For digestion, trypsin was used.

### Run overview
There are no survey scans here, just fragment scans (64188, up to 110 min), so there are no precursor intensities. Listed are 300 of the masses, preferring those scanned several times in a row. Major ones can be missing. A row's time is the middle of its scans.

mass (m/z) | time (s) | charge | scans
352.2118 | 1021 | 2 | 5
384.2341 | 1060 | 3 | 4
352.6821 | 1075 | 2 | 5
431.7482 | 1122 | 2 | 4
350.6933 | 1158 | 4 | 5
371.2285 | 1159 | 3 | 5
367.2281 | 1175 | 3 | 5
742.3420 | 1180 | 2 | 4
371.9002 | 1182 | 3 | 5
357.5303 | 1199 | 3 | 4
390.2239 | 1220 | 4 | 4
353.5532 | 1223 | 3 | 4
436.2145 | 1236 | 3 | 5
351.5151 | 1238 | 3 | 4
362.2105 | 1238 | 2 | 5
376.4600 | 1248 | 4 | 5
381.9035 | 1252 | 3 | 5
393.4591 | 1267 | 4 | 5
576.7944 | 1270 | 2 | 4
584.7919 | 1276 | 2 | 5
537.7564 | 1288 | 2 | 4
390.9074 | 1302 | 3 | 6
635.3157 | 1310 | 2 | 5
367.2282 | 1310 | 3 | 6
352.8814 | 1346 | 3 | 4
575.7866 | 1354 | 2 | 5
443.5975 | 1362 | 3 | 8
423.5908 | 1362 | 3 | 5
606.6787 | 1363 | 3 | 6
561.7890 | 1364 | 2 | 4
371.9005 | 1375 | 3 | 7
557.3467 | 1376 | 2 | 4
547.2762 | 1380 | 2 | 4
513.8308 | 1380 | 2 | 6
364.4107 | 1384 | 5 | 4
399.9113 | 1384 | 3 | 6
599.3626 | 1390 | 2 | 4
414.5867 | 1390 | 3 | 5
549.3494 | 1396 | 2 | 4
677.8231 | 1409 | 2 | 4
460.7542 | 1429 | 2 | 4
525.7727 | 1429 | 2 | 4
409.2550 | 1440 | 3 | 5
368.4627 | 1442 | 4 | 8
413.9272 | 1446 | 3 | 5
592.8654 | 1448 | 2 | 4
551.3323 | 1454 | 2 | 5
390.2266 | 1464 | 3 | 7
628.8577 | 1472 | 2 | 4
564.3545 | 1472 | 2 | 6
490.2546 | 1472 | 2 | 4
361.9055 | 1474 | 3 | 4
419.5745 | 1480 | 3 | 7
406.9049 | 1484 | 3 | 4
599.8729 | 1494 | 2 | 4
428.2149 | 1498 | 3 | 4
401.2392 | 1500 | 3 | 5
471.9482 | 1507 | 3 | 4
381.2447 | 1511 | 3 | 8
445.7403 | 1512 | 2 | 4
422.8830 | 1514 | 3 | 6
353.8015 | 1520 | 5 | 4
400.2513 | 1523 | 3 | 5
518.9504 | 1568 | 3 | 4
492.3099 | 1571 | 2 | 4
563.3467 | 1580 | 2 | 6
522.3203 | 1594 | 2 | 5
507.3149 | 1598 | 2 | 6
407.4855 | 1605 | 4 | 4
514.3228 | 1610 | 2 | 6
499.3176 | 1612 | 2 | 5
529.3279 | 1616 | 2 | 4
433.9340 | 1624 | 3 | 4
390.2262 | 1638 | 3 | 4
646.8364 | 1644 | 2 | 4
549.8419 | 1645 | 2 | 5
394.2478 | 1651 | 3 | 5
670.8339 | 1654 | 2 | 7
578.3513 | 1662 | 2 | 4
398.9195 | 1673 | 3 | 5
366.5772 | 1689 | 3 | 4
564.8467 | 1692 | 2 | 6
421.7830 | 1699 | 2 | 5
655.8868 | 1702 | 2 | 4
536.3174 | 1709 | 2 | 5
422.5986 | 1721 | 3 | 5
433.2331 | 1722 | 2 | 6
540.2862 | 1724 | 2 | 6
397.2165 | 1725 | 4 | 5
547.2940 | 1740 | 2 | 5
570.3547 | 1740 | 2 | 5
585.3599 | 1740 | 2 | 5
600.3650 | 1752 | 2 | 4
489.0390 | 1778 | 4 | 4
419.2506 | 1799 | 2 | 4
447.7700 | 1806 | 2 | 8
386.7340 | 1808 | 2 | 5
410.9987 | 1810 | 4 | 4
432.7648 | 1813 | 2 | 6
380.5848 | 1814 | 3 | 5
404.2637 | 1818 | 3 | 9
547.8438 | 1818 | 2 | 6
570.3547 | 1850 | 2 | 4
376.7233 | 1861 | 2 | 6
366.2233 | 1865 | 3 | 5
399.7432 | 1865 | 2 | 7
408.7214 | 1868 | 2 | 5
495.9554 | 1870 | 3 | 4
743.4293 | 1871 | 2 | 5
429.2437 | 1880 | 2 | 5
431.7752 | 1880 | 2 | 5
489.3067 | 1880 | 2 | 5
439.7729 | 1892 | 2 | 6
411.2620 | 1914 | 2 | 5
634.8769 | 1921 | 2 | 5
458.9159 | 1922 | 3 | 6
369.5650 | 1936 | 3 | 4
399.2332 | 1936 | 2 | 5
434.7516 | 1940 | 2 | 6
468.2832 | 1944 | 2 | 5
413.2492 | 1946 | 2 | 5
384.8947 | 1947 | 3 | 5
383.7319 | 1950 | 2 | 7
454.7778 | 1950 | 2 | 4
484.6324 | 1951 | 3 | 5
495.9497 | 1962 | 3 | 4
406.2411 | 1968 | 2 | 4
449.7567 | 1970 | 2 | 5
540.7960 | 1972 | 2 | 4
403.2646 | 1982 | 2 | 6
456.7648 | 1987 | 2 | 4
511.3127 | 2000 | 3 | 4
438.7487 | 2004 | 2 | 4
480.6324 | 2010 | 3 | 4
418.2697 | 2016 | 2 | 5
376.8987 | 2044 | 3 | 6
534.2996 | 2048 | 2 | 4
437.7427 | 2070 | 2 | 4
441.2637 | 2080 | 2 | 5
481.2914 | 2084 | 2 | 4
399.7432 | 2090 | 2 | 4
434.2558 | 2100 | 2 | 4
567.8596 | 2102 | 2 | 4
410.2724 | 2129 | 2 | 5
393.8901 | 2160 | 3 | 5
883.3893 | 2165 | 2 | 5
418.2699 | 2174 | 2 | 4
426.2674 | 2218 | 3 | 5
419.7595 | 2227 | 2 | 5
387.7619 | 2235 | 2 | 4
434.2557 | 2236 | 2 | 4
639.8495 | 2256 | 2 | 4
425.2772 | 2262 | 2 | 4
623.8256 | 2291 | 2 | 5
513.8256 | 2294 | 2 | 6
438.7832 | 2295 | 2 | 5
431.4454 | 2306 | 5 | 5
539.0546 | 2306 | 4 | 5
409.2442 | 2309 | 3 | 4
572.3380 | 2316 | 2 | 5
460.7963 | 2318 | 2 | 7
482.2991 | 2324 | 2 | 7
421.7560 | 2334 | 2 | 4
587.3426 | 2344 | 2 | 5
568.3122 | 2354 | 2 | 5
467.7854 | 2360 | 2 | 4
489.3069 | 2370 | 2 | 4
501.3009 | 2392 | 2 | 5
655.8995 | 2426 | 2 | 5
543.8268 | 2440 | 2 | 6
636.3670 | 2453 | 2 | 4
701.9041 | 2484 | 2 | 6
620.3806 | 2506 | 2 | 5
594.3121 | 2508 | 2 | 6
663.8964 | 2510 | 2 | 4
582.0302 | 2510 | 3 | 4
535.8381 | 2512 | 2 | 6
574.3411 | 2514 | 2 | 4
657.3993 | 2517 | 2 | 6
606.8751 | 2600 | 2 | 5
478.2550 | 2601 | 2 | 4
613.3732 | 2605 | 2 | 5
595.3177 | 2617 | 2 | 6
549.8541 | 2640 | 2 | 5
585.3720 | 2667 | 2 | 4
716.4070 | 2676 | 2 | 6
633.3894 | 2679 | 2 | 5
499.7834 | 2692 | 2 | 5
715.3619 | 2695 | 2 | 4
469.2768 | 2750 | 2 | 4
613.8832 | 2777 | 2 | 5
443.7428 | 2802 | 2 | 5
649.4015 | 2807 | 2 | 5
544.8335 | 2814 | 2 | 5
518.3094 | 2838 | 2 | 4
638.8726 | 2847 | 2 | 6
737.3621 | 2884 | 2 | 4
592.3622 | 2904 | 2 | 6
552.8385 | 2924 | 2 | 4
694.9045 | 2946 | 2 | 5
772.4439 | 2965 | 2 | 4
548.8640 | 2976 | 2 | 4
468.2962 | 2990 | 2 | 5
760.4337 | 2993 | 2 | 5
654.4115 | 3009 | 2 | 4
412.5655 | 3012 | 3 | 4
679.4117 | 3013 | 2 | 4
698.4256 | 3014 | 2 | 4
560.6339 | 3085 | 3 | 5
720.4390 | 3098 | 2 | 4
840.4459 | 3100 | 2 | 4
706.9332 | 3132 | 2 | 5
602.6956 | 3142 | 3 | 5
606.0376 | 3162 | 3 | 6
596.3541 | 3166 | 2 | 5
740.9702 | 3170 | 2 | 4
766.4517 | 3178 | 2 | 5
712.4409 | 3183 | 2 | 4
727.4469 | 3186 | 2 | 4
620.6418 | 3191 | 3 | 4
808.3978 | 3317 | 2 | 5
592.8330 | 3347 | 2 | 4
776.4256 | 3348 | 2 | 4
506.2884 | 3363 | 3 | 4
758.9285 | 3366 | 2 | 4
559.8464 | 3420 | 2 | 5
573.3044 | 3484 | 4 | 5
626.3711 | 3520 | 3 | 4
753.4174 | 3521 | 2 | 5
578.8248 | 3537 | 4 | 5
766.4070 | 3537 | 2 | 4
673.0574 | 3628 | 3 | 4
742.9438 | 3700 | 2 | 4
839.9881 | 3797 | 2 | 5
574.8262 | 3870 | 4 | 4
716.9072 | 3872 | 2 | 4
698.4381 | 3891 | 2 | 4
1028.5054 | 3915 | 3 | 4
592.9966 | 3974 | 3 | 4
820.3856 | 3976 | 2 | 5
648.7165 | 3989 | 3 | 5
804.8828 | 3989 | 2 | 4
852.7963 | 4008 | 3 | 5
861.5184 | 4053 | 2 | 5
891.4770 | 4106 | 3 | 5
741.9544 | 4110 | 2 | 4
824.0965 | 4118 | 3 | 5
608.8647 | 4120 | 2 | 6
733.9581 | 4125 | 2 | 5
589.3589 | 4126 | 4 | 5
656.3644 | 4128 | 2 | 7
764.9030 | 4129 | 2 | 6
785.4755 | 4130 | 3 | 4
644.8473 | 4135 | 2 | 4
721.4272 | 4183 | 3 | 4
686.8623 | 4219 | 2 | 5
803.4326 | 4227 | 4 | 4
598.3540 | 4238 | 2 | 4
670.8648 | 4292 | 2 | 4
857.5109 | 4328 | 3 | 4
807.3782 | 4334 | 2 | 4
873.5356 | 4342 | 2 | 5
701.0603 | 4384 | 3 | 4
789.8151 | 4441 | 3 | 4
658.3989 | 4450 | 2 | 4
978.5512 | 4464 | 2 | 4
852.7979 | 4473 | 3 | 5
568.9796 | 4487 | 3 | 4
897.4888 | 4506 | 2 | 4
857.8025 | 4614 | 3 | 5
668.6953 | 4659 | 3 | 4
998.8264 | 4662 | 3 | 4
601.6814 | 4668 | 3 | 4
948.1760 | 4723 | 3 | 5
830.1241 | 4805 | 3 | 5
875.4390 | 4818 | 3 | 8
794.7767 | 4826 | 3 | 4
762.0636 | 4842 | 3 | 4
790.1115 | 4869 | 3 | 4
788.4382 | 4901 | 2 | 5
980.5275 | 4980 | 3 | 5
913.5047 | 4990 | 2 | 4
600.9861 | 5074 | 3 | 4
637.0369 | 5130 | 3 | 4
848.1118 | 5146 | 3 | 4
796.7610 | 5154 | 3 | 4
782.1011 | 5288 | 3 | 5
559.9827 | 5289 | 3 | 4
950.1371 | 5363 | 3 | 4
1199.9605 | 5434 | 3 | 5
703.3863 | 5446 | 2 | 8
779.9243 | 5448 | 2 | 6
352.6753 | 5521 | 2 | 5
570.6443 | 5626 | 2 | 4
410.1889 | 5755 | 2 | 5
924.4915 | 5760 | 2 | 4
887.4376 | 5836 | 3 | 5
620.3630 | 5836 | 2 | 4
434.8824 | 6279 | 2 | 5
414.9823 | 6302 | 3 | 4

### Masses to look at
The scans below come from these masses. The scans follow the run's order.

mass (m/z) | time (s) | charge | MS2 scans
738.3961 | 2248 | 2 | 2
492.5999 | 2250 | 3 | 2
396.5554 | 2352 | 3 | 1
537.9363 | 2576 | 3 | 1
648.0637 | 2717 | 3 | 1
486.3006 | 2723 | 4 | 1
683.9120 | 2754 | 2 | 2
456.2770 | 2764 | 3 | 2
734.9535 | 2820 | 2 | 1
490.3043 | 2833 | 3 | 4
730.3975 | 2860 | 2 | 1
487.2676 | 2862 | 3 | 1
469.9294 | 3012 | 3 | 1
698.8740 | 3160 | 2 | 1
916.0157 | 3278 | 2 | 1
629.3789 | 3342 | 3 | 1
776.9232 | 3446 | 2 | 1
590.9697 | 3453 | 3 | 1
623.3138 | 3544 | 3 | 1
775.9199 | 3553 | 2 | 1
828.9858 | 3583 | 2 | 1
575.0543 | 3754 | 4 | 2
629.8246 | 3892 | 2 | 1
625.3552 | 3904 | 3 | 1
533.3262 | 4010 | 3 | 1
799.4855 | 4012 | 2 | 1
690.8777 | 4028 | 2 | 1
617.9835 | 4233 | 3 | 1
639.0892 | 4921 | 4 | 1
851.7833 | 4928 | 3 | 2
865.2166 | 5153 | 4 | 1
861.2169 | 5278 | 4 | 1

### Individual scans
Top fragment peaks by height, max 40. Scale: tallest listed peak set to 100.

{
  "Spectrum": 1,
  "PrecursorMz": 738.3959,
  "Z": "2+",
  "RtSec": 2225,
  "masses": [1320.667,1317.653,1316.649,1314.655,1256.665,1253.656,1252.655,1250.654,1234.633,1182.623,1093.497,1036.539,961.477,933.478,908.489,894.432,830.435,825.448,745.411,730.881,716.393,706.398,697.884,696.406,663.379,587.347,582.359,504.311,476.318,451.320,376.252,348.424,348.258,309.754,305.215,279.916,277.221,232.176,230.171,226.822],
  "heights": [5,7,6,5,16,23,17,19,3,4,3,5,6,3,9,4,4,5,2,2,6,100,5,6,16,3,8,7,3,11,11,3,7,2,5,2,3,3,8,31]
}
Interpreted peaks:
m/z 305.215: intact tag
m/z 348.258: a1
m/z 376.252: b1
m/z 451.320: y1
m/z 476.318: a2
m/z 504.311: b2
m/z 582.359: y2
m/z 587.347: b3-CH4SO
m/z 696.406: y3
m/z 706.398: parent-CH4SO++
m/z 716.393: b4-CH4SO
m/z 825.448: y4
m/z 830.435: b5-CH4SO
m/z 894.432: b5
m/z 908.489: y5-CH4SO
m/z 961.477: b6-CH4SO
m/z 1036.539: y6-CH4SO
Possible peptides: {"(+304.21)-AQM(+15.99)ENMK(+304.21)": "confident"}

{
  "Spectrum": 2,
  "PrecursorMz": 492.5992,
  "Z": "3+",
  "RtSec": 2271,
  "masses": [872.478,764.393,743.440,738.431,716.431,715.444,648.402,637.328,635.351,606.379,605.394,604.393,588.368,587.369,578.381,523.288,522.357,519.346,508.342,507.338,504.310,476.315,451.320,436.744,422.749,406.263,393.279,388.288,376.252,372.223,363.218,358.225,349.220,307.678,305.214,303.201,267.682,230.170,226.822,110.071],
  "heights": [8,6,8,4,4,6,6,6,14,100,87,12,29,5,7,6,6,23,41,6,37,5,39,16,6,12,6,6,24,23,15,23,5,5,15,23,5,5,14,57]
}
The same neutral mass as scan 1, at another charge. A modification may sit on another residue here, which would move the fragments between the two sites. Recurring here: scan 1's b1, b2 and y1.
Interpreted peaks:
m/z 305.214: intact tag
m/z 376.252: b1
m/z 451.320: y1
m/z 476.315: a2
m/z 504.310: b2
m/z 635.351: b3
m/z 648.402: y3-CH4SO
m/z 764.393: b4
Possible peptides: {"(+304.21)-AQMENM(+15.99)K(+304.21)": "confident"}
Another precursor seems to contribute: (+304.21)-TLSHEPGK(+304.21) (3+), giving y2 508.342, b2 519.346, y3 605.394, b3 606.379, b4 743.440, b5 872.478

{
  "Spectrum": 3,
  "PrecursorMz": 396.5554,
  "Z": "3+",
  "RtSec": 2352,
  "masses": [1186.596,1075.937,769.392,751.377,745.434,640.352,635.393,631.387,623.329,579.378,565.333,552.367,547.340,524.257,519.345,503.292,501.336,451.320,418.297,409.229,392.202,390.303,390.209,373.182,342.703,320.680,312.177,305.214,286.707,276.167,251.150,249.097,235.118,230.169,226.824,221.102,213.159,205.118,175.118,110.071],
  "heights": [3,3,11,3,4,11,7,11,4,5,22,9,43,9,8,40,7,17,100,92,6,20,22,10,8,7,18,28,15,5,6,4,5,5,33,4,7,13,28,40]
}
Interpreted peaks:
m/z 110.071: imm(H)
m/z 175.118: y1
m/z 205.118: y3++
m/z 235.118: internal PH
m/z 305.214: intact tag
m/z 312.177: y2
m/z 390.303: a1
m/z 392.202: y3-NH3
m/z 409.229: y3
m/z 418.297: b1
m/z 501.336: b2-CH4SO
m/z 524.257: y4
m/z 565.333: b2
m/z 623.329: y5
Possible peptides: {"(+304.21)-LM(+15.99)VDPHR": "confident"}
Another precursor seems to contribute: (+304.21)-LEHLNTR (3+), giving y2 276.167, y3 390.209, y4 503.292, b2 547.340, y5 640.352, y6 769.392

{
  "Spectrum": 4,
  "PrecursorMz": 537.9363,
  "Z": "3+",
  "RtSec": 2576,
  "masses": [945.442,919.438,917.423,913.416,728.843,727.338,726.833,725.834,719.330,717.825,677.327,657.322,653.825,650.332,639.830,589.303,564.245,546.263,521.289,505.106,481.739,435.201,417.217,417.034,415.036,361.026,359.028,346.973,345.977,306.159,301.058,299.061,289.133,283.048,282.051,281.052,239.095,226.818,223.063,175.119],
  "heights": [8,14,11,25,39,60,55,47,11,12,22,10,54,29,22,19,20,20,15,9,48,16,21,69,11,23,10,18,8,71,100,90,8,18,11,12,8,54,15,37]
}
Interpreted peaks:
m/z 175.119: y1
m/z 289.133: y2-NH3
m/z 306.159: y2
m/z 417.217: y6++
m/z 435.201: y3
m/z 481.739: y7++
m/z 521.289: b2
m/z 546.263: y8++
m/z 564.245: y4
m/z 589.303: b7++
m/z 650.332: b3
m/z 653.825: b8++
m/z 677.327: y5
m/z 945.442: y7-NH3
Possible peptides: {"(+304.21)-SEEERLEEMR": "confident"}

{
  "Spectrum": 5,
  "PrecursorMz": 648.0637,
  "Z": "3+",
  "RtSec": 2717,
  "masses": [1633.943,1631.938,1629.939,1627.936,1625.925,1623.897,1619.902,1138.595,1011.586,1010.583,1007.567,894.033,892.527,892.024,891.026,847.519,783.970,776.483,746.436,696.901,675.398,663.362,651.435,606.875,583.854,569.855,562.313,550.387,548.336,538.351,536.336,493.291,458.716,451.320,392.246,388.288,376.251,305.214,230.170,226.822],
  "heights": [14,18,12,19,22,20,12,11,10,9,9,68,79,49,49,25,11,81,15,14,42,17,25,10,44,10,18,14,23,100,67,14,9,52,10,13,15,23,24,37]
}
Interpreted peaks:
m/z 305.214: intact tag
m/z 376.251: b1
m/z 451.320: y1
m/z 548.336: b5++
m/z 550.387: y2
m/z 583.854: b6++
m/z 663.362: b4
m/z 696.901: b8++
m/z 746.436: b9++
m/z 776.483: y4
m/z 783.970: y9++
m/z 847.519: y5
Possible peptides: {"(+304.21)-ASAEK(+304.21)APEVK(+304.21)": "confident"}

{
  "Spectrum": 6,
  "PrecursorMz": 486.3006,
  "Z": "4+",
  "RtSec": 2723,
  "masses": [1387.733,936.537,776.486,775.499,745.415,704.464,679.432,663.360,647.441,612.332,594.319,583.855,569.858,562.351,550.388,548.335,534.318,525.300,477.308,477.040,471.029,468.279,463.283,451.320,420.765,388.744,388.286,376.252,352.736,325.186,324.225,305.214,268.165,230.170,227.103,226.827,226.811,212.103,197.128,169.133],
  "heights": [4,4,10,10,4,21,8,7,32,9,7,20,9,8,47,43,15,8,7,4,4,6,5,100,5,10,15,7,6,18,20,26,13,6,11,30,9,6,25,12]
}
Same neutral mass as scan 5, in a different charge state and at about the same time. Shared peaks include scan 5's b1, b4, b5++, b6++, y1, y2 and y4.
Interpreted peaks:
m/z 227.103: internal PE
m/z 305.214: intact tag
m/z 376.252: b1
m/z 388.744: y4++
m/z 451.320: y1
m/z 463.283: b2
m/z 534.318: b3
m/z 548.335: b5++
m/z 550.388: y2
m/z 562.351: internal EK(+304.21)
m/z 583.855: b6++
m/z 663.360: b4
m/z 679.432: y3
m/z 776.486: y4
Possible peptides: {"(+304.21)-ASAEK(+304.21)APEVK(+304.21)": "confident"}

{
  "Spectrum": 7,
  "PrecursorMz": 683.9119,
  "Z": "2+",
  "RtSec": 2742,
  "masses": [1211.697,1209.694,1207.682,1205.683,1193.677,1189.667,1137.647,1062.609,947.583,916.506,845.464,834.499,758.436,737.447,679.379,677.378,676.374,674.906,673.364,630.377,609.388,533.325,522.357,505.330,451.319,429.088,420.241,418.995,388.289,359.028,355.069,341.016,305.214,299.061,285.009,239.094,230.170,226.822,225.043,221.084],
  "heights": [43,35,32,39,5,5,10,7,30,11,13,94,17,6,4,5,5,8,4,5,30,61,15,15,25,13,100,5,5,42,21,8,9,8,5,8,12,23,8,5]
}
Interpreted peaks:
m/z 305.214: intact tag
m/z 420.241: b1
m/z 451.319: y1
m/z 505.330: a2
m/z 522.357: y2
m/z 533.325: b2
m/z 609.388: y3
m/z 630.377: b3
m/z 674.906: parent-H2O++
m/z 737.447: y4
m/z 758.436: b4
m/z 834.499: y5
m/z 845.464: b5
m/z 916.506: b6
m/z 947.583: y6
Possible peptides: {"(+304.21)-DLPQSAK(+304.21)": "confident"}

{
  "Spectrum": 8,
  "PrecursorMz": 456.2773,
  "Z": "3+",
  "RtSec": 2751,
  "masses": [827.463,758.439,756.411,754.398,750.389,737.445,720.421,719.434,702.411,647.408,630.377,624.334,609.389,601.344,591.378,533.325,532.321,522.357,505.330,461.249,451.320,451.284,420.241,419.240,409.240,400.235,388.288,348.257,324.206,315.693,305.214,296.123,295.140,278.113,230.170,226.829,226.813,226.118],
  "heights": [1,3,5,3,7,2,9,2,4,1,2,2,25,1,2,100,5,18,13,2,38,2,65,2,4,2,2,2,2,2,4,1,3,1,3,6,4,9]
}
Same neutral mass as scan 7, at another charge and at about the same time. Shared peaks include that scan's b1, b2, b3, b4, y1, y2, y3 and y4.
Interpreted peaks:
m/z 226.118: internal PQ
m/z 305.214: intact tag
m/z 409.240: y5-NH3++
m/z 420.241: b1
m/z 451.320: y1
m/z 505.330: a2
m/z 522.357: y2
m/z 533.325: b2
m/z 591.378: y3-H2O
m/z 609.389: y3
m/z 630.377: b3
m/z 719.434: y4-H2O
m/z 720.421: y4-NH3
m/z 737.445: y4
m/z 758.439: b4
m/z 827.463: b5-H2O
Possible peptides: {"(+304.21)-DLPQSAK(+304.21)": "confident"}

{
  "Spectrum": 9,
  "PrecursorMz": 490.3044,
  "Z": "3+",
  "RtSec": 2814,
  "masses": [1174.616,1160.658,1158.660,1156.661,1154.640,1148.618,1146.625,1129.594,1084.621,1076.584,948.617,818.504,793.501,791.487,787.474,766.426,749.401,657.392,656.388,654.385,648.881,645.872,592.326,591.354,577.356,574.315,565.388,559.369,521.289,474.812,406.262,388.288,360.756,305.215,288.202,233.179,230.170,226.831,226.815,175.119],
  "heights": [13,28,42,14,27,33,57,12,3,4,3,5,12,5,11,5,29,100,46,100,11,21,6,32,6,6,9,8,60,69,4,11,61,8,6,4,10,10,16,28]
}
Interpreted peaks:
m/z 175.119: y1
m/z 288.202: y2
m/z 305.215: intact tag
m/z 360.756: y3++
m/z 406.262: b1
m/z 474.812: y5++
m/z 521.289: b2
m/z 591.354: b5++
m/z 749.401: b4
m/z 818.504: y4-NH3
m/z 948.617: y5
Possible peptides: {"(+304.21)-TDIDK(+304.21)IR": "confident"}

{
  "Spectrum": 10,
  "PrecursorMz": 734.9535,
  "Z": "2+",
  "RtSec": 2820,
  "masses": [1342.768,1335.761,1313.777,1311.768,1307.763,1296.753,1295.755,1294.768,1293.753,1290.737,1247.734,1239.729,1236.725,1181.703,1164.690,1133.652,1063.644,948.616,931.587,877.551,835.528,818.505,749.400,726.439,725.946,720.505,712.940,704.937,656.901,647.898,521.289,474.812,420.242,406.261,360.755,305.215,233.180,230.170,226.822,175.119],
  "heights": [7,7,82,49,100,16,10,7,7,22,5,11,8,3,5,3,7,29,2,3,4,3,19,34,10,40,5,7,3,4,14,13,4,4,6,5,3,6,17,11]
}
Same neutral mass as scan 9, in a different charge state and at about the same time. The peaks in common include that scan's b1, b2, b4, y1, y5 and y5++.
Interpreted peaks:
m/z 175.119: y1
m/z 305.215: intact tag
m/z 406.261: b1
m/z 474.812: y5++
m/z 521.289: b2
m/z 647.898: b6++
m/z 720.505: y3
m/z 725.946: parent-H2O++
m/z 726.439: parent-NH3++
m/z 749.400: b4
m/z 818.505: y4-NH3
m/z 835.528: y4
m/z 931.587: y5-NH3
m/z 948.616: y5
m/z 1063.644: y6
m/z 1181.703: b5
Possible peptides: {"(+304.21)-TDIDK(+304.21)IR": "confident"}

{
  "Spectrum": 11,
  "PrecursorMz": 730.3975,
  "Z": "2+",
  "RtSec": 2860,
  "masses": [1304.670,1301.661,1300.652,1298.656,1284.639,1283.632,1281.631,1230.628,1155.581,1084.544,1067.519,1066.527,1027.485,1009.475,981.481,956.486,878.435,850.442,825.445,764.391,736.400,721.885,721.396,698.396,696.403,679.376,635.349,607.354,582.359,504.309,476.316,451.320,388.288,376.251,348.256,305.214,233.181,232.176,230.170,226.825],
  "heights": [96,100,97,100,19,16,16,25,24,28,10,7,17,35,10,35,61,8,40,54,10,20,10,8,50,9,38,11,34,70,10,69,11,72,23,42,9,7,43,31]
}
Relative to scan 2, this peptide measures about 16.00 Da lighter. Recurring here: that scan's b1, b2, b3, b4 and y1.
Interpreted peaks:
m/z 305.214: intact tag
m/z 348.256: a1
m/z 376.251: b1
m/z 451.320: y1
m/z 476.316: a2
m/z 504.309: b2
m/z 582.359: y2
m/z 607.354: a3
m/z 635.349: b3
m/z 679.376: y3-NH3
m/z 696.403: y3
m/z 721.396: parent-H2O++
m/z 721.885: parent-NH3++
m/z 736.400: a4
m/z 764.391: b4
m/z 825.445: y4
m/z 850.442: a5
m/z 878.435: b5
m/z 956.486: y5
m/z 981.481: a6
m/z 1009.475: b6
m/z 1066.527: y6-H2O
m/z 1067.519: y6-NH3
m/z 1084.544: y6
Possible peptides: {"(+304.21)-AQMENMK(+304.21)": "confident"}

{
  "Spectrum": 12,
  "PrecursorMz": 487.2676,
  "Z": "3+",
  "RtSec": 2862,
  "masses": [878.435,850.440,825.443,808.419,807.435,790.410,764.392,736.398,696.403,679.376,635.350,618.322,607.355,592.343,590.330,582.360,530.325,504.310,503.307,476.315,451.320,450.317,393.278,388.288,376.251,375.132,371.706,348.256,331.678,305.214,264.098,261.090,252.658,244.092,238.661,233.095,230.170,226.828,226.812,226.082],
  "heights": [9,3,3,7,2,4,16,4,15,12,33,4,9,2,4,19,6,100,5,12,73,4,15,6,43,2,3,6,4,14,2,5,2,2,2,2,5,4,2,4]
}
The same neutral mass as scan 11, at another charge and at about the same time. Shared peaks include that scan's b2, b3, b4, b5, y1, y2, y3 and y4.
Interpreted peaks:
m/z 226.082: internal EN-H2O
m/z 233.095: internal ME-CO
m/z 244.092: internal EN
m/z 261.090: internal ME
m/z 305.214: intact tag
m/z 348.256: a1
m/z 375.132: internal MEN
m/z 376.251: b1
m/z 451.320: y1
m/z 476.315: a2
m/z 504.310: b2
m/z 582.360: y2
m/z 607.355: a3
m/z 618.322: b3-NH3
m/z 635.350: b3
m/z 679.376: y3-NH3
m/z 696.403: y3
m/z 736.398: a4
m/z 764.392: b4
m/z 807.435: y4-H2O
m/z 808.419: y4-NH3
m/z 825.443: y4
m/z 850.440: a5
m/z 878.435: b5
Possible peptides: {"(+304.21)-AQMENMK(+304.21)": "confident"}

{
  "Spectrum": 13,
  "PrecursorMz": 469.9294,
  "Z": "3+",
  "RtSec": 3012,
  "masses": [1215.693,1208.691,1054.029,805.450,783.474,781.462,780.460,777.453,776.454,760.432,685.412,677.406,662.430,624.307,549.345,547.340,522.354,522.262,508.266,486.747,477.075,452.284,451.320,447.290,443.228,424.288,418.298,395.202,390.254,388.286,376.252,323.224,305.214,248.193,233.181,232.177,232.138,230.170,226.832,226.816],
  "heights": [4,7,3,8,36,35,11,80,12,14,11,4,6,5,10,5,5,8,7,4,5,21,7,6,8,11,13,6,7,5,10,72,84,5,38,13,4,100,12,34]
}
Interpreted peaks: -
Possible peptides: not identified

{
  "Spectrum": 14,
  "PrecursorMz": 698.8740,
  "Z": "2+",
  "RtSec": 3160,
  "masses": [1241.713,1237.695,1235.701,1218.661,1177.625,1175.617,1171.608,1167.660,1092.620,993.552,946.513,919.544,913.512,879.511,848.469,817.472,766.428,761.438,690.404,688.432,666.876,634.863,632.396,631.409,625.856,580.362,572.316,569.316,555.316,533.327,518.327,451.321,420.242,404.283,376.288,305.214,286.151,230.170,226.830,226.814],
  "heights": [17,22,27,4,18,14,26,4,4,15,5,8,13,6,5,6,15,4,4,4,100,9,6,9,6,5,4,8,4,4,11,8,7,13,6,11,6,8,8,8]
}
Interpreted peaks:
m/z 286.151: y2-NH3
m/z 305.214: intact tag
m/z 420.242: b1
m/z 533.327: b2
m/z 572.316: y5-CH4SO
m/z 632.396: b3
m/z 666.876: parent-CH4SO++
m/z 761.438: b4
m/z 848.469: b5
m/z 913.512: y8-CH4SO
Possible peptides: {"(+304.21)-DLVESVM(+15.99)QR": "fairly confident"}

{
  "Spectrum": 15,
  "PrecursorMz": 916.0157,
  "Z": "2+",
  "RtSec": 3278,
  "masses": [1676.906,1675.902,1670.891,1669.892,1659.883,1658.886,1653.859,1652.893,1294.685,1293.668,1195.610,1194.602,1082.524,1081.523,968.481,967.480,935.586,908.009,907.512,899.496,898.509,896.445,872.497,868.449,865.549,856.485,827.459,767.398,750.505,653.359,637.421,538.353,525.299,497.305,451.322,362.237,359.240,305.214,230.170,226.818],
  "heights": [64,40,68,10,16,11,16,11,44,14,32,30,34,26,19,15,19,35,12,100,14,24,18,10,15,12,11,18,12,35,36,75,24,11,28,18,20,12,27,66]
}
Interpreted peaks:
m/z 305.214: intact tag
m/z 362.237: b1
m/z 451.322: y1
m/z 497.305: a2
m/z 525.299: b2
m/z 538.353: y2
m/z 637.421: y3
m/z 653.359: b3
m/z 750.505: y4
m/z 767.398: b4
m/z 868.449: a5
m/z 896.445: b5
m/z 935.586: y6
m/z 967.480: b6
m/z 1081.523: b7
m/z 1082.524: b7 iso1
m/z 1194.602: b8
m/z 1195.610: b8 iso1
m/z 1293.668: b9
Possible peptides: {"(+304.21)-GYQNEANLVSK(+304.21)": "confident"}

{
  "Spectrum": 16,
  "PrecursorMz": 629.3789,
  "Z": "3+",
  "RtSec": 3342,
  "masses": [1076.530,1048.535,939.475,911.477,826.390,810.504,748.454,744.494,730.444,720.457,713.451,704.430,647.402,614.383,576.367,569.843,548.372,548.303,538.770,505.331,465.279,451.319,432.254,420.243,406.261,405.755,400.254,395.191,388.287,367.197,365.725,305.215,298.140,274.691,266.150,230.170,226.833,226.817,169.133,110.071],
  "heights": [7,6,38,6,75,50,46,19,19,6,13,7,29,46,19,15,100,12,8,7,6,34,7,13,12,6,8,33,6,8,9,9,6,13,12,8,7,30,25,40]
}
Interpreted peaks:
m/z 266.150: internal PPA
m/z 274.691: y2++
m/z 298.140: internal PAE
m/z 305.215: intact tag
m/z 367.197: internal ATPP
m/z 395.191: internal PPAE
m/z 406.261: b1
m/z 451.319: y1
m/z 505.331: b2
m/z 548.372: y2
m/z 569.843: y8++
m/z 576.367: b3
m/z 647.402: b4
m/z 720.457: a5
m/z 730.444: b5-H2O
m/z 744.494: y4
m/z 748.454: b5
Possible peptides: {"(+304.21)-TVAATPPAEPVPK(+304.21)": "confident"}
Another precursor seems to contribute: (+304.21)-DQYDLHPVYK(+304.21) (3+), giving b2 548.303, y2 614.383, y3 713.451, y4 810.504, b4 826.390, b5 939.475, b6 1076.530

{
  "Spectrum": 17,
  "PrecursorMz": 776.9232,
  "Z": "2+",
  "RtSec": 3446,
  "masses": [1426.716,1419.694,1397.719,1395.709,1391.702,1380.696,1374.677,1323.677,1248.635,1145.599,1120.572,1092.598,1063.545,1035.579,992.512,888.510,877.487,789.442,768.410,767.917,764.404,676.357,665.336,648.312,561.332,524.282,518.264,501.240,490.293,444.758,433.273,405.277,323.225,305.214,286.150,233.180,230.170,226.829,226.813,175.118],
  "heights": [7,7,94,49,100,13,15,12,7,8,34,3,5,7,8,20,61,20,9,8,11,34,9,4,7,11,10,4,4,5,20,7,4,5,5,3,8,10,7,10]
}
Interpreted peaks:
m/z 175.118: y1
m/z 286.150: y2-NH3
m/z 305.214: intact tag
m/z 405.277: a1
m/z 433.273: b1
m/z 490.293: b2
m/z 501.240: y5-NH3
m/z 518.264: y5
m/z 561.332: b3
m/z 648.312: y6-NH3
m/z 665.336: y6
m/z 676.357: b4
m/z 764.404: y7
m/z 767.917: parent-H2O++
m/z 768.410: parent-NH3++
m/z 789.442: b5
m/z 877.487: y8
m/z 888.510: b6
m/z 992.512: y9
m/z 1035.579: b7
m/z 1063.545: y10
m/z 1092.598: b8
m/z 1120.572: y11
Possible peptides: {"(+304.21)-QGADIVFGSAQR": "confident"}

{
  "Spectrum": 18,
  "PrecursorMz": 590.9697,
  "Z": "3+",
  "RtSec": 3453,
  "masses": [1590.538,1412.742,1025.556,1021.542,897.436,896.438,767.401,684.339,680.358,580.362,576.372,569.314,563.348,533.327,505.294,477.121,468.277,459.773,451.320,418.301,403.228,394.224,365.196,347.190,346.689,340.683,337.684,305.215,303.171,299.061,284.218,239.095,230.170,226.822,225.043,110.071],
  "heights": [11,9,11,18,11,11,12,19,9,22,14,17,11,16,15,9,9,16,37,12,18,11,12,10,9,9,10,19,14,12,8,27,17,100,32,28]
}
Interpreted peaks:
m/z 305.215: intact tag
m/z 418.301: b1
m/z 451.320: y1
m/z 533.327: b2
m/z 580.362: y2
m/z 680.358: b3
m/z 767.401: b4
m/z 896.438: b5
m/z 897.436: b5 iso1
Possible peptides: {"(+304.21)-IDM(+15.99)SEYMEK(+304.21) picked at isotope +1": "confident"}

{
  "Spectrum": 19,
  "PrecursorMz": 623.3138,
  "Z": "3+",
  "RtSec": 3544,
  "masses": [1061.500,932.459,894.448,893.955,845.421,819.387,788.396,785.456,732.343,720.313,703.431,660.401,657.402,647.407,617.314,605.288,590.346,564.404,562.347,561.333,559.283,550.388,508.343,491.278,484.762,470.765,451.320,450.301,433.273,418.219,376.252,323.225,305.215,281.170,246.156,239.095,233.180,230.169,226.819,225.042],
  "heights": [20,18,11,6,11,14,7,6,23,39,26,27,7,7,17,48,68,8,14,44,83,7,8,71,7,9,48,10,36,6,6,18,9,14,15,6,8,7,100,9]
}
Interpreted peaks:
m/z 305.215: intact tag
m/z 418.219: y3
m/z 433.273: b1
m/z 561.333: b2
m/z 617.314: y5
m/z 660.401: b3
m/z 732.343: y6
m/z 845.421: y7
m/z 932.459: y8
m/z 1061.500: y9
Possible peptides: {"(+304.21)-QQVM(+15.99)ESLDQAGWR": "confident"}

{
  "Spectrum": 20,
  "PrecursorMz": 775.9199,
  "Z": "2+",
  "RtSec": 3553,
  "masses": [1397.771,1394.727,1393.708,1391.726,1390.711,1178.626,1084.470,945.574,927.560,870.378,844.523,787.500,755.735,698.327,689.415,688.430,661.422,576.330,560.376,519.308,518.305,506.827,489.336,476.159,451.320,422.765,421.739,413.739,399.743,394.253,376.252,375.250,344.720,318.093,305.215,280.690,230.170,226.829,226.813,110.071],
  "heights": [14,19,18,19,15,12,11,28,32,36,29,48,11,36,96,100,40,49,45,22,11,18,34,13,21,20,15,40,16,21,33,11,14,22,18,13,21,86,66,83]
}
Interpreted peaks:
m/z 305.215: intact tag
m/z 318.093: y3-NH3
m/z 376.252: b1
m/z 476.159: y5-NH3
m/z 489.336: b2
m/z 560.376: b3
m/z 688.430: b4
m/z 787.500: b5
m/z 844.523: b6
m/z 927.560: b7-H2O
m/z 945.574: b7
Possible peptides: {"(+304.21)-AIAQVGTISANSD": "confident"}

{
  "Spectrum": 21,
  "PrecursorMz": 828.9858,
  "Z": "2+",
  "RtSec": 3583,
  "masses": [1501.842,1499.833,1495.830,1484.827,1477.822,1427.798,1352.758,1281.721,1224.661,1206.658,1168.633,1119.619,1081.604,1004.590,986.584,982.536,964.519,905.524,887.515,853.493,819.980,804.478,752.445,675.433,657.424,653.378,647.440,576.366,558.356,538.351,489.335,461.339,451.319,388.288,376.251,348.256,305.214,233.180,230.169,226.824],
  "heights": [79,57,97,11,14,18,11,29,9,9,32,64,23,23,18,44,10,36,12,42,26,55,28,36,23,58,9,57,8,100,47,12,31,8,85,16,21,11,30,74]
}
Interpreted peaks:
m/z 305.214: intact tag
m/z 348.256: a1
m/z 376.251: b1
m/z 451.319: y1
m/z 461.339: a2
m/z 489.335: b2
m/z 538.351: y2
m/z 558.356: b3-H2O
m/z 576.366: b3
m/z 647.440: a4
m/z 653.378: y3
m/z 657.424: b4-H2O
m/z 675.433: b4
m/z 752.445: y4
m/z 804.478: b5
m/z 819.980: parent-H2O++
m/z 853.493: y5
m/z 887.515: b6-H2O
m/z 905.524: b6
m/z 964.519: y6-H2O
m/z 982.536: y6
m/z 986.584: b7-H2O
m/z 1004.590: b7
m/z 1081.604: y7
m/z 1119.619: b8
m/z 1168.633: y8
m/z 1206.658: b9
m/z 1281.721: y9
Possible peptides: {"(+304.21)-ALSVETVDSK(+304.21)": "confident"}

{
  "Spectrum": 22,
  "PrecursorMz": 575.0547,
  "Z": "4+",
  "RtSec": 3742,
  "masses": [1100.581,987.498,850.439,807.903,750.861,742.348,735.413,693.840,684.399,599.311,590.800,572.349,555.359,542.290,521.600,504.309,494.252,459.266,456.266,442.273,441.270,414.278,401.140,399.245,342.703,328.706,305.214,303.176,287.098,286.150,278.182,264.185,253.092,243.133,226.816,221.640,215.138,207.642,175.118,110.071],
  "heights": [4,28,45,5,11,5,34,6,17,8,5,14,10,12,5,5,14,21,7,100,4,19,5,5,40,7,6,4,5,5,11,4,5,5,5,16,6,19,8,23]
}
Interpreted peaks:
m/z 110.071: imm(H)
m/z 175.118: y1
m/z 215.138: internal IE-CO
m/z 221.640: b1++
m/z 243.133: internal IE
m/z 253.092: internal HD
m/z 278.182: b2++
m/z 286.150: y2-NH3
m/z 287.098: internal NGD
m/z 303.176: y2
m/z 305.214: intact tag
m/z 342.703: b3++
m/z 399.245: b4++
m/z 401.140: internal NGDN
m/z 414.278: a1
m/z 442.273: b1
m/z 456.266: b5++
m/z 459.266: y4
m/z 494.252: y8++
m/z 521.600: b11+++
m/z 542.290: b7++
m/z 555.359: b2
m/z 572.349: y5
m/z 590.800: b8-NH3++
m/z 599.311: b8++
m/z 684.399: b3
m/z 693.840: y12++
m/z 735.413: y6
m/z 742.348: y13-NH3++
m/z 750.861: y13++
m/z 850.439: y7
m/z 987.498: y8
m/z 1100.581: y9
Possible peptides: {"(+304.21)-HIEINGDNLHDYLGVQR": "confident"}

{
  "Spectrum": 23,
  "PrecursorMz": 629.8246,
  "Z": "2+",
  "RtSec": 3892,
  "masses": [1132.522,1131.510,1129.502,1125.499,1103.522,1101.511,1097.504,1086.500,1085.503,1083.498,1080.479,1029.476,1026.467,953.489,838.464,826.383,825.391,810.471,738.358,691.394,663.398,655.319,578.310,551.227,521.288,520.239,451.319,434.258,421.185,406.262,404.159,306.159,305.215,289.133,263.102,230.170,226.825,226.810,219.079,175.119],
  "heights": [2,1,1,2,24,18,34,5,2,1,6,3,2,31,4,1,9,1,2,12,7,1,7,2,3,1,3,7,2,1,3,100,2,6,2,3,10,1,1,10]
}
Interpreted peaks:
m/z 175.119: y1
m/z 263.102: internal FD
m/z 289.133: y2-NH3
m/z 305.215: intact tag
m/z 306.159: y2
m/z 404.159: y3-NH3
m/z 406.262: a1
m/z 421.185: y3
m/z 434.258: b1
m/z 521.288: b2
m/z 551.227: y4-NH3
m/z 578.310: b3
m/z 663.398: a4
m/z 691.394: b4
m/z 738.358: y6
m/z 810.471: a5
m/z 825.391: y7
m/z 838.464: b5
m/z 953.489: b6
Possible peptides: {"(+304.21)-ESGLFDMR": "confident"}

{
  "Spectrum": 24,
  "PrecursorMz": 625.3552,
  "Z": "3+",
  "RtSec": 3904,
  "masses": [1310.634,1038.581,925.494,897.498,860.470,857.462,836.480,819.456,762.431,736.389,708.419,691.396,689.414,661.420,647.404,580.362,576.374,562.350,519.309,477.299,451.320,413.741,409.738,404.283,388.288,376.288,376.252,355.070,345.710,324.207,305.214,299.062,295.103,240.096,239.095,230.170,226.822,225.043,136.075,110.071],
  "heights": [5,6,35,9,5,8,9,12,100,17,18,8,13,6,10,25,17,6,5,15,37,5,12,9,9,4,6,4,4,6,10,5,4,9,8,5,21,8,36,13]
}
Interpreted peaks:
m/z 136.075: imm(Y)
m/z 305.214: intact tag
m/z 345.710: y3-H2O++
m/z 376.252: b1
m/z 409.738: y4-H2O++
m/z 451.320: y1
m/z 477.299: b2
m/z 562.350: y2-H2O
m/z 576.374: b3
m/z 580.362: y2
m/z 647.404: b4
m/z 691.396: y3-NH3
m/z 708.419: y3
m/z 762.431: b5
m/z 819.456: y4-NH3
m/z 836.480: y4
m/z 897.498: a6
m/z 925.494: b6
m/z 1038.581: b7
Possible peptides: {"(+304.21)-ATVADYIQQEK(+304.21)": "confident"}

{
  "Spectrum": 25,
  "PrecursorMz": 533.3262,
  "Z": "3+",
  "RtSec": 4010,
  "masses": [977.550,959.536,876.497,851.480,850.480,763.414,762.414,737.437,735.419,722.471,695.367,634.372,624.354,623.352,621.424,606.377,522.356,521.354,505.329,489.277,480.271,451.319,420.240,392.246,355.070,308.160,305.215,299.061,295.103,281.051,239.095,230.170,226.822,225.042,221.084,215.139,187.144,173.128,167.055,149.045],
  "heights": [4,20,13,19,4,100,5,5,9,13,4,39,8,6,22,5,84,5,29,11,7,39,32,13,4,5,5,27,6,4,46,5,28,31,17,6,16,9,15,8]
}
Interpreted peaks:
m/z 187.144: internal IT-CO
m/z 215.139: internal IT
m/z 305.215: intact tag
m/z 392.246: b1
m/z 451.319: y1
m/z 505.329: b2
m/z 522.356: y2
m/z 606.377: a3
m/z 621.424: y3
m/z 634.372: b3
m/z 722.471: y4
m/z 735.419: a4
m/z 763.414: b4
m/z 876.497: b5
m/z 959.536: b6-H2O
m/z 977.550: b6
Possible peptides: {"(+304.21)-SLEEITVAK(+304.21)": "confident"}

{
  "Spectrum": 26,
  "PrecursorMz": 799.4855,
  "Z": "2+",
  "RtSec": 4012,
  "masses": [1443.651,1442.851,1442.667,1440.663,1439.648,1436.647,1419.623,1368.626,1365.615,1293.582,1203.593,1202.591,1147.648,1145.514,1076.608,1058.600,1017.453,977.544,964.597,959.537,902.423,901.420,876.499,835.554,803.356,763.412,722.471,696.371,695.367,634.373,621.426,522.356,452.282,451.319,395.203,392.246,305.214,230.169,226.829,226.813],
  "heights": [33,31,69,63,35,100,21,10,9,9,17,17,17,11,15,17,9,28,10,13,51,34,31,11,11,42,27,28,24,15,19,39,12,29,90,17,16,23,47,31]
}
The same neutral mass as scan 25, in a different charge state and at about the same time. Shared peaks include scan 25's b3, b4, b5, b6, y1, y2, y3 and y4.
Interpreted peaks:
m/z 305.214: intact tag
m/z 392.246: b1
m/z 451.319: y1
m/z 522.356: y2
m/z 621.426: y3
m/z 634.373: b3
m/z 722.471: y4
m/z 763.412: b4
m/z 835.554: y5
m/z 876.499: b5
m/z 959.537: b6-H2O
m/z 964.597: y6
m/z 977.544: b6
m/z 1058.600: b7-H2O
m/z 1076.608: b7
m/z 1147.648: b8
Possible peptides: {"(+304.21)-SLEEITVAK(+304.21)": "confident"}

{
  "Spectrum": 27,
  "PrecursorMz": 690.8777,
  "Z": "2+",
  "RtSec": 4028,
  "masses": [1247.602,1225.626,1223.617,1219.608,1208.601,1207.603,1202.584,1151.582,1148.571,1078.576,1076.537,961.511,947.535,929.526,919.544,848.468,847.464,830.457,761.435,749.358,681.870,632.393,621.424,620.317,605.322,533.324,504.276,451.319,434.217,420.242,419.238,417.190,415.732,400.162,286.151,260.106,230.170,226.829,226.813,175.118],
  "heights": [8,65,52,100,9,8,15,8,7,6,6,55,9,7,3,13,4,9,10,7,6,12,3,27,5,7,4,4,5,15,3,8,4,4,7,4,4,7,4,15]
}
Compared with scan 14, the neutral mass is about 15.99 Da lighter. Recurring here: that scan's b1, b2, b3, b4 and b5.
Interpreted peaks:
m/z 175.118: y1
m/z 286.151: y2-NH3
m/z 417.190: y3-NH3
m/z 420.242: b1
m/z 434.217: y3
m/z 533.324: b2
m/z 620.317: y5
m/z 632.393: b3
m/z 681.870: parent-H2O++
m/z 749.358: y6
m/z 761.435: b4
m/z 830.457: b5-H2O
m/z 848.468: b5
m/z 919.544: a6
m/z 929.526: b6-H2O
m/z 947.535: b6
m/z 961.511: y8
m/z 1078.576: b7
Possible peptides: {"(+304.21)-DLVESVMQR": "confident"}

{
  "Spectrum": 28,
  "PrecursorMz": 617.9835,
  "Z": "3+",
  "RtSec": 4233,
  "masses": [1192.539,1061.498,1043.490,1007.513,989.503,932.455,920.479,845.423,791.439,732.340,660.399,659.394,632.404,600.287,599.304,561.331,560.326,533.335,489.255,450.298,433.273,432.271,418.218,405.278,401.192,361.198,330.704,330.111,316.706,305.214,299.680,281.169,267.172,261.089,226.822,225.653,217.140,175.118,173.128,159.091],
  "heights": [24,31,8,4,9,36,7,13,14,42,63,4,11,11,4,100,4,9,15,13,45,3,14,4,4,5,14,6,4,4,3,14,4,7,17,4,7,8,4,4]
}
Compared with scan 19, the neutral mass is about 15.99 Da lighter. Shared peaks include scan 19's b1, b2, b3, y3, y6, y7, y8 and y9.
Interpreted peaks:
m/z 159.091: imm(W)
m/z 175.118: y1
m/z 261.089: internal ME
m/z 305.214: intact tag
m/z 361.198: y2
m/z 401.192: y3-NH3
m/z 405.278: a1
m/z 418.218: y3
m/z 433.273: b1
m/z 489.255: y4
m/z 533.335: a2
m/z 561.331: b2
m/z 600.287: y5-NH3
m/z 632.404: a3
m/z 660.399: b3
m/z 732.340: y6
m/z 791.439: b4
m/z 845.423: y7
m/z 920.479: b5
m/z 932.455: y8
m/z 989.503: b6-H2O
m/z 1007.513: b6
m/z 1043.490: y9-H2O
m/z 1061.498: y9
m/z 1192.539: y10
Possible peptides: {"(+304.21)-QQVMESLDQAGWR": "confident"}

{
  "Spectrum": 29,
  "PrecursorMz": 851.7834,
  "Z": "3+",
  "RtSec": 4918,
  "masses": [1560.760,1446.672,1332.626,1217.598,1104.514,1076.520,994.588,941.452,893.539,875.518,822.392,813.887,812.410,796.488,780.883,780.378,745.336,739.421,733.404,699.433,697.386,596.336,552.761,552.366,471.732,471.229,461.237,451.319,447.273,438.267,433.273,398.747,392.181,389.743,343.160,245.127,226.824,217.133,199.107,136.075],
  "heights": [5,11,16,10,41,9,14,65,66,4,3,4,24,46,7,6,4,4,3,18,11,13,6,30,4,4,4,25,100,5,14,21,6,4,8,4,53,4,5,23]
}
Interpreted peaks:
m/z 136.075: imm(Y)
m/z 199.107: internal TP
m/z 217.133: internal PF-CO
m/z 245.127: internal PF
m/z 343.160: internal LDN
m/z 389.743: y4-H2O++
m/z 392.181: internal YLD
m/z 398.747: y4++
m/z 433.273: b1
m/z 438.267: y5-H2O++
m/z 447.273: y5++
m/z 451.319: y1
m/z 552.366: y2
m/z 596.336: b2
m/z 697.386: b3
m/z 699.433: y3
m/z 796.488: y4
m/z 812.410: b4
m/z 893.539: y5
m/z 941.452: b5
m/z 994.588: y6
m/z 1076.520: a6
m/z 1104.514: b6
m/z 1217.598: b7
m/z 1332.626: b8
m/z 1446.672: b9
Possible peptides: {"(+304.21)-QYTDEYLDNITPPFTK(+304.21)": "confident"}

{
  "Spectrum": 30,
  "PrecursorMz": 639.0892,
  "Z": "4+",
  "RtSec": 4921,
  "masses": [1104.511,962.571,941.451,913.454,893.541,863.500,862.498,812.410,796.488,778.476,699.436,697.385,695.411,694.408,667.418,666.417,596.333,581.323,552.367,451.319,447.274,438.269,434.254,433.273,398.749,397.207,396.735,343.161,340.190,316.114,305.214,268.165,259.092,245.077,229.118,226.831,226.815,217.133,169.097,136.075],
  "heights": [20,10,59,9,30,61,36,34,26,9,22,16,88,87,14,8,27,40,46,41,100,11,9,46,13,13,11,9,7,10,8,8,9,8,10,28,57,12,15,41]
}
Same neutral mass as scan 29, in a different charge state and at about the same time. Shared peaks include that scan's b6, y1, y2, y3, y4, y4++, y5 and y5++.
Interpreted peaks:
m/z 136.075: imm(Y)
m/z 229.118: internal LD
m/z 245.077: internal DE
m/z 305.214: intact tag
m/z 343.161: internal LDN
m/z 398.749: y4++
m/z 433.273: b1
m/z 438.269: y5-H2O++
m/z 447.274: y5++
m/z 451.319: y1
m/z 552.367: y2
m/z 596.333: b2
m/z 697.385: b3
m/z 699.436: y3
m/z 778.476: y4-H2O
m/z 796.488: y4
m/z 812.410: b4
m/z 893.541: y5
m/z 913.454: a5
m/z 941.451: b5
m/z 1104.511: b6
Possible peptides: {"(+304.21)-QYTDEYLDNITPPFTK(+304.21)": "confident"}

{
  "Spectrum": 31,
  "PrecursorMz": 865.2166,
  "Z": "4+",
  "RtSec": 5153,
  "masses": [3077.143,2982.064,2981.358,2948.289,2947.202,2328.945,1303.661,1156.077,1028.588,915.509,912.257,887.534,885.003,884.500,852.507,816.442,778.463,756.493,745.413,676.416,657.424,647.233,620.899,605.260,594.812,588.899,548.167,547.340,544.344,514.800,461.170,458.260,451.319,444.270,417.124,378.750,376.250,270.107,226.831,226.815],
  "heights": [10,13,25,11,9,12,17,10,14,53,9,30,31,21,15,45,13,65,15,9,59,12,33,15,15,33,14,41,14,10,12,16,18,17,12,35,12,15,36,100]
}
Interpreted peaks:
m/z 270.107: internal PGD
m/z 451.319: y1
m/z 547.340: b2
m/z 588.899: y5-CH4SO++
m/z 620.899: y5++
m/z 676.416: y6-H2O++
m/z 778.463: y7++
m/z 816.442: b5
m/z 884.500: y9++
m/z 885.003: y9++ iso1
m/z 915.509: b6
m/z 1028.588: b7
Possible peptides: {"(+304.21)-IEPGDVLVTDMTDPDWEPIM(+15.99)K(+304.21)K(+304.21)": "fairly confident"}

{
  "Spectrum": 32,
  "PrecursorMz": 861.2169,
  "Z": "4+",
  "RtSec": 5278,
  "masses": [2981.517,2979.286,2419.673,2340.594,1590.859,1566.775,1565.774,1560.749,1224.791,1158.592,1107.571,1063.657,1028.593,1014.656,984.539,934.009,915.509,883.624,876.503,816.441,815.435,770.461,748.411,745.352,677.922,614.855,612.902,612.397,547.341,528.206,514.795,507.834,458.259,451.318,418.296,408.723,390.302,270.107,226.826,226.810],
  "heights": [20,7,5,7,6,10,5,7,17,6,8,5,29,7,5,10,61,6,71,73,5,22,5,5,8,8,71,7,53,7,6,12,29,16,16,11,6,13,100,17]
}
Relative to scan 31, the neutral mass is about 16.00 Da lighter. The peaks in common include that scan's b2, b5, b6, b7 and y1. Shifted by that mass, divided by the ion's charge: that scan's y5++ to 612.902, y7++ to 770.461, y9++ to 876.503.
Interpreted peaks:
m/z 270.107: internal PGD
m/z 390.302: a1
m/z 418.296: b1
m/z 451.318: y1
m/z 507.834: y3++
m/z 528.206: internal PDWE
m/z 547.341: b2
m/z 612.902: y5++
m/z 770.461: y7++
m/z 816.441: b5
m/z 876.503: y9++
m/z 883.624: y2
m/z 915.509: b6
m/z 934.009: y10++
m/z 984.539: y11++
m/z 1014.656: y3
m/z 1028.593: b7
m/z 1107.571: y13++
m/z 1224.791: y5
Possible peptides: {"(+304.21)-IEPGDVLVTDMTDPDWEPIMK(+304.21)K(+304.21)": "confident"}

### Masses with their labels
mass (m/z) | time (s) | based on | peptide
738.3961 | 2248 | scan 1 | (+304.21)-AQM(+15.99)ENMK(+304.21)
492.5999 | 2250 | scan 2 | (+304.21)-AQMENM(+15.99)K(+304.21)
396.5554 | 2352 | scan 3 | (+304.21)-LM(+15.99)VDPHR
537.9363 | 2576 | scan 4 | (+304.21)-SEEERLEEMR
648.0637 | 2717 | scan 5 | (+304.21)-ASAEK(+304.21)APEVK(+304.21)
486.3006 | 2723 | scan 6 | (+304.21)-ASAEK(+304.21)APEVK(+304.21)
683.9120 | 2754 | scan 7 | (+304.21)-DLPQSAK(+304.21)
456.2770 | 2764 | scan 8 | (+304.21)-DLPQSAK(+304.21)
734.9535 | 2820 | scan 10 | (+304.21)-TDIDK(+304.21)IR
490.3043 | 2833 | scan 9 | (+304.21)-TDIDK(+304.21)IR
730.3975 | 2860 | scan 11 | (+304.21)-AQMENMK(+304.21)
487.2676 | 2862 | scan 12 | (+304.21)-AQMENMK(+304.21)
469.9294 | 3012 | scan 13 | unassigned
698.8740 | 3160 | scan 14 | (+304.21)-DLVESVM(+15.99)QR
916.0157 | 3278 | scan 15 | (+304.21)-GYQNEANLVSK(+304.21)
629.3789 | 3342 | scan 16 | (+304.21)-TVAATPPAEPVPK(+304.21)
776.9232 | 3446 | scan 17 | (+304.21)-QGADIVFGSAQR
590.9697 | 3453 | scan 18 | (+304.21)-IDM(+15.99)SEYMEK(+304.21) picked at isotope +1
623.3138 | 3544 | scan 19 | (+304.21)-QQVM(+15.99)ESLDQAGWR
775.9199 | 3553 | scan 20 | (+304.21)-AIAQVGTISANSD
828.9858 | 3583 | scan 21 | (+304.21)-ALSVETVDSK(+304.21)
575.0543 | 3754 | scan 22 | (+304.21)-HIEINGDNLHDYLGVQR
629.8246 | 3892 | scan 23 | (+304.21)-ESGLFDMR
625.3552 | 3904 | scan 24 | (+304.21)-ATVADYIQQEK(+304.21)
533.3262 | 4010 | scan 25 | (+304.21)-SLEEITVAK(+304.21)
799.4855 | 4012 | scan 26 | (+304.21)-SLEEITVAK(+304.21)
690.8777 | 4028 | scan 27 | (+304.21)-DLVESVMQR
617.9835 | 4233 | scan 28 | (+304.21)-QQVMESLDQAGWR
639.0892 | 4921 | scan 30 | (+304.21)-QYTDEYLDNITPPFTK(+304.21)
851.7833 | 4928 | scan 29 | (+304.21)-QYTDEYLDNITPPFTK(+304.21)
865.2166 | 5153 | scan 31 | (+304.21)-IEPGDVLVTDMTDPDWEPIM(+15.99)K(+304.21)K(+304.21)
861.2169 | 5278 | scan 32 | (+304.21)-IEPGDVLVTDMTDPDWEPIMK(+304.21)K(+304.21)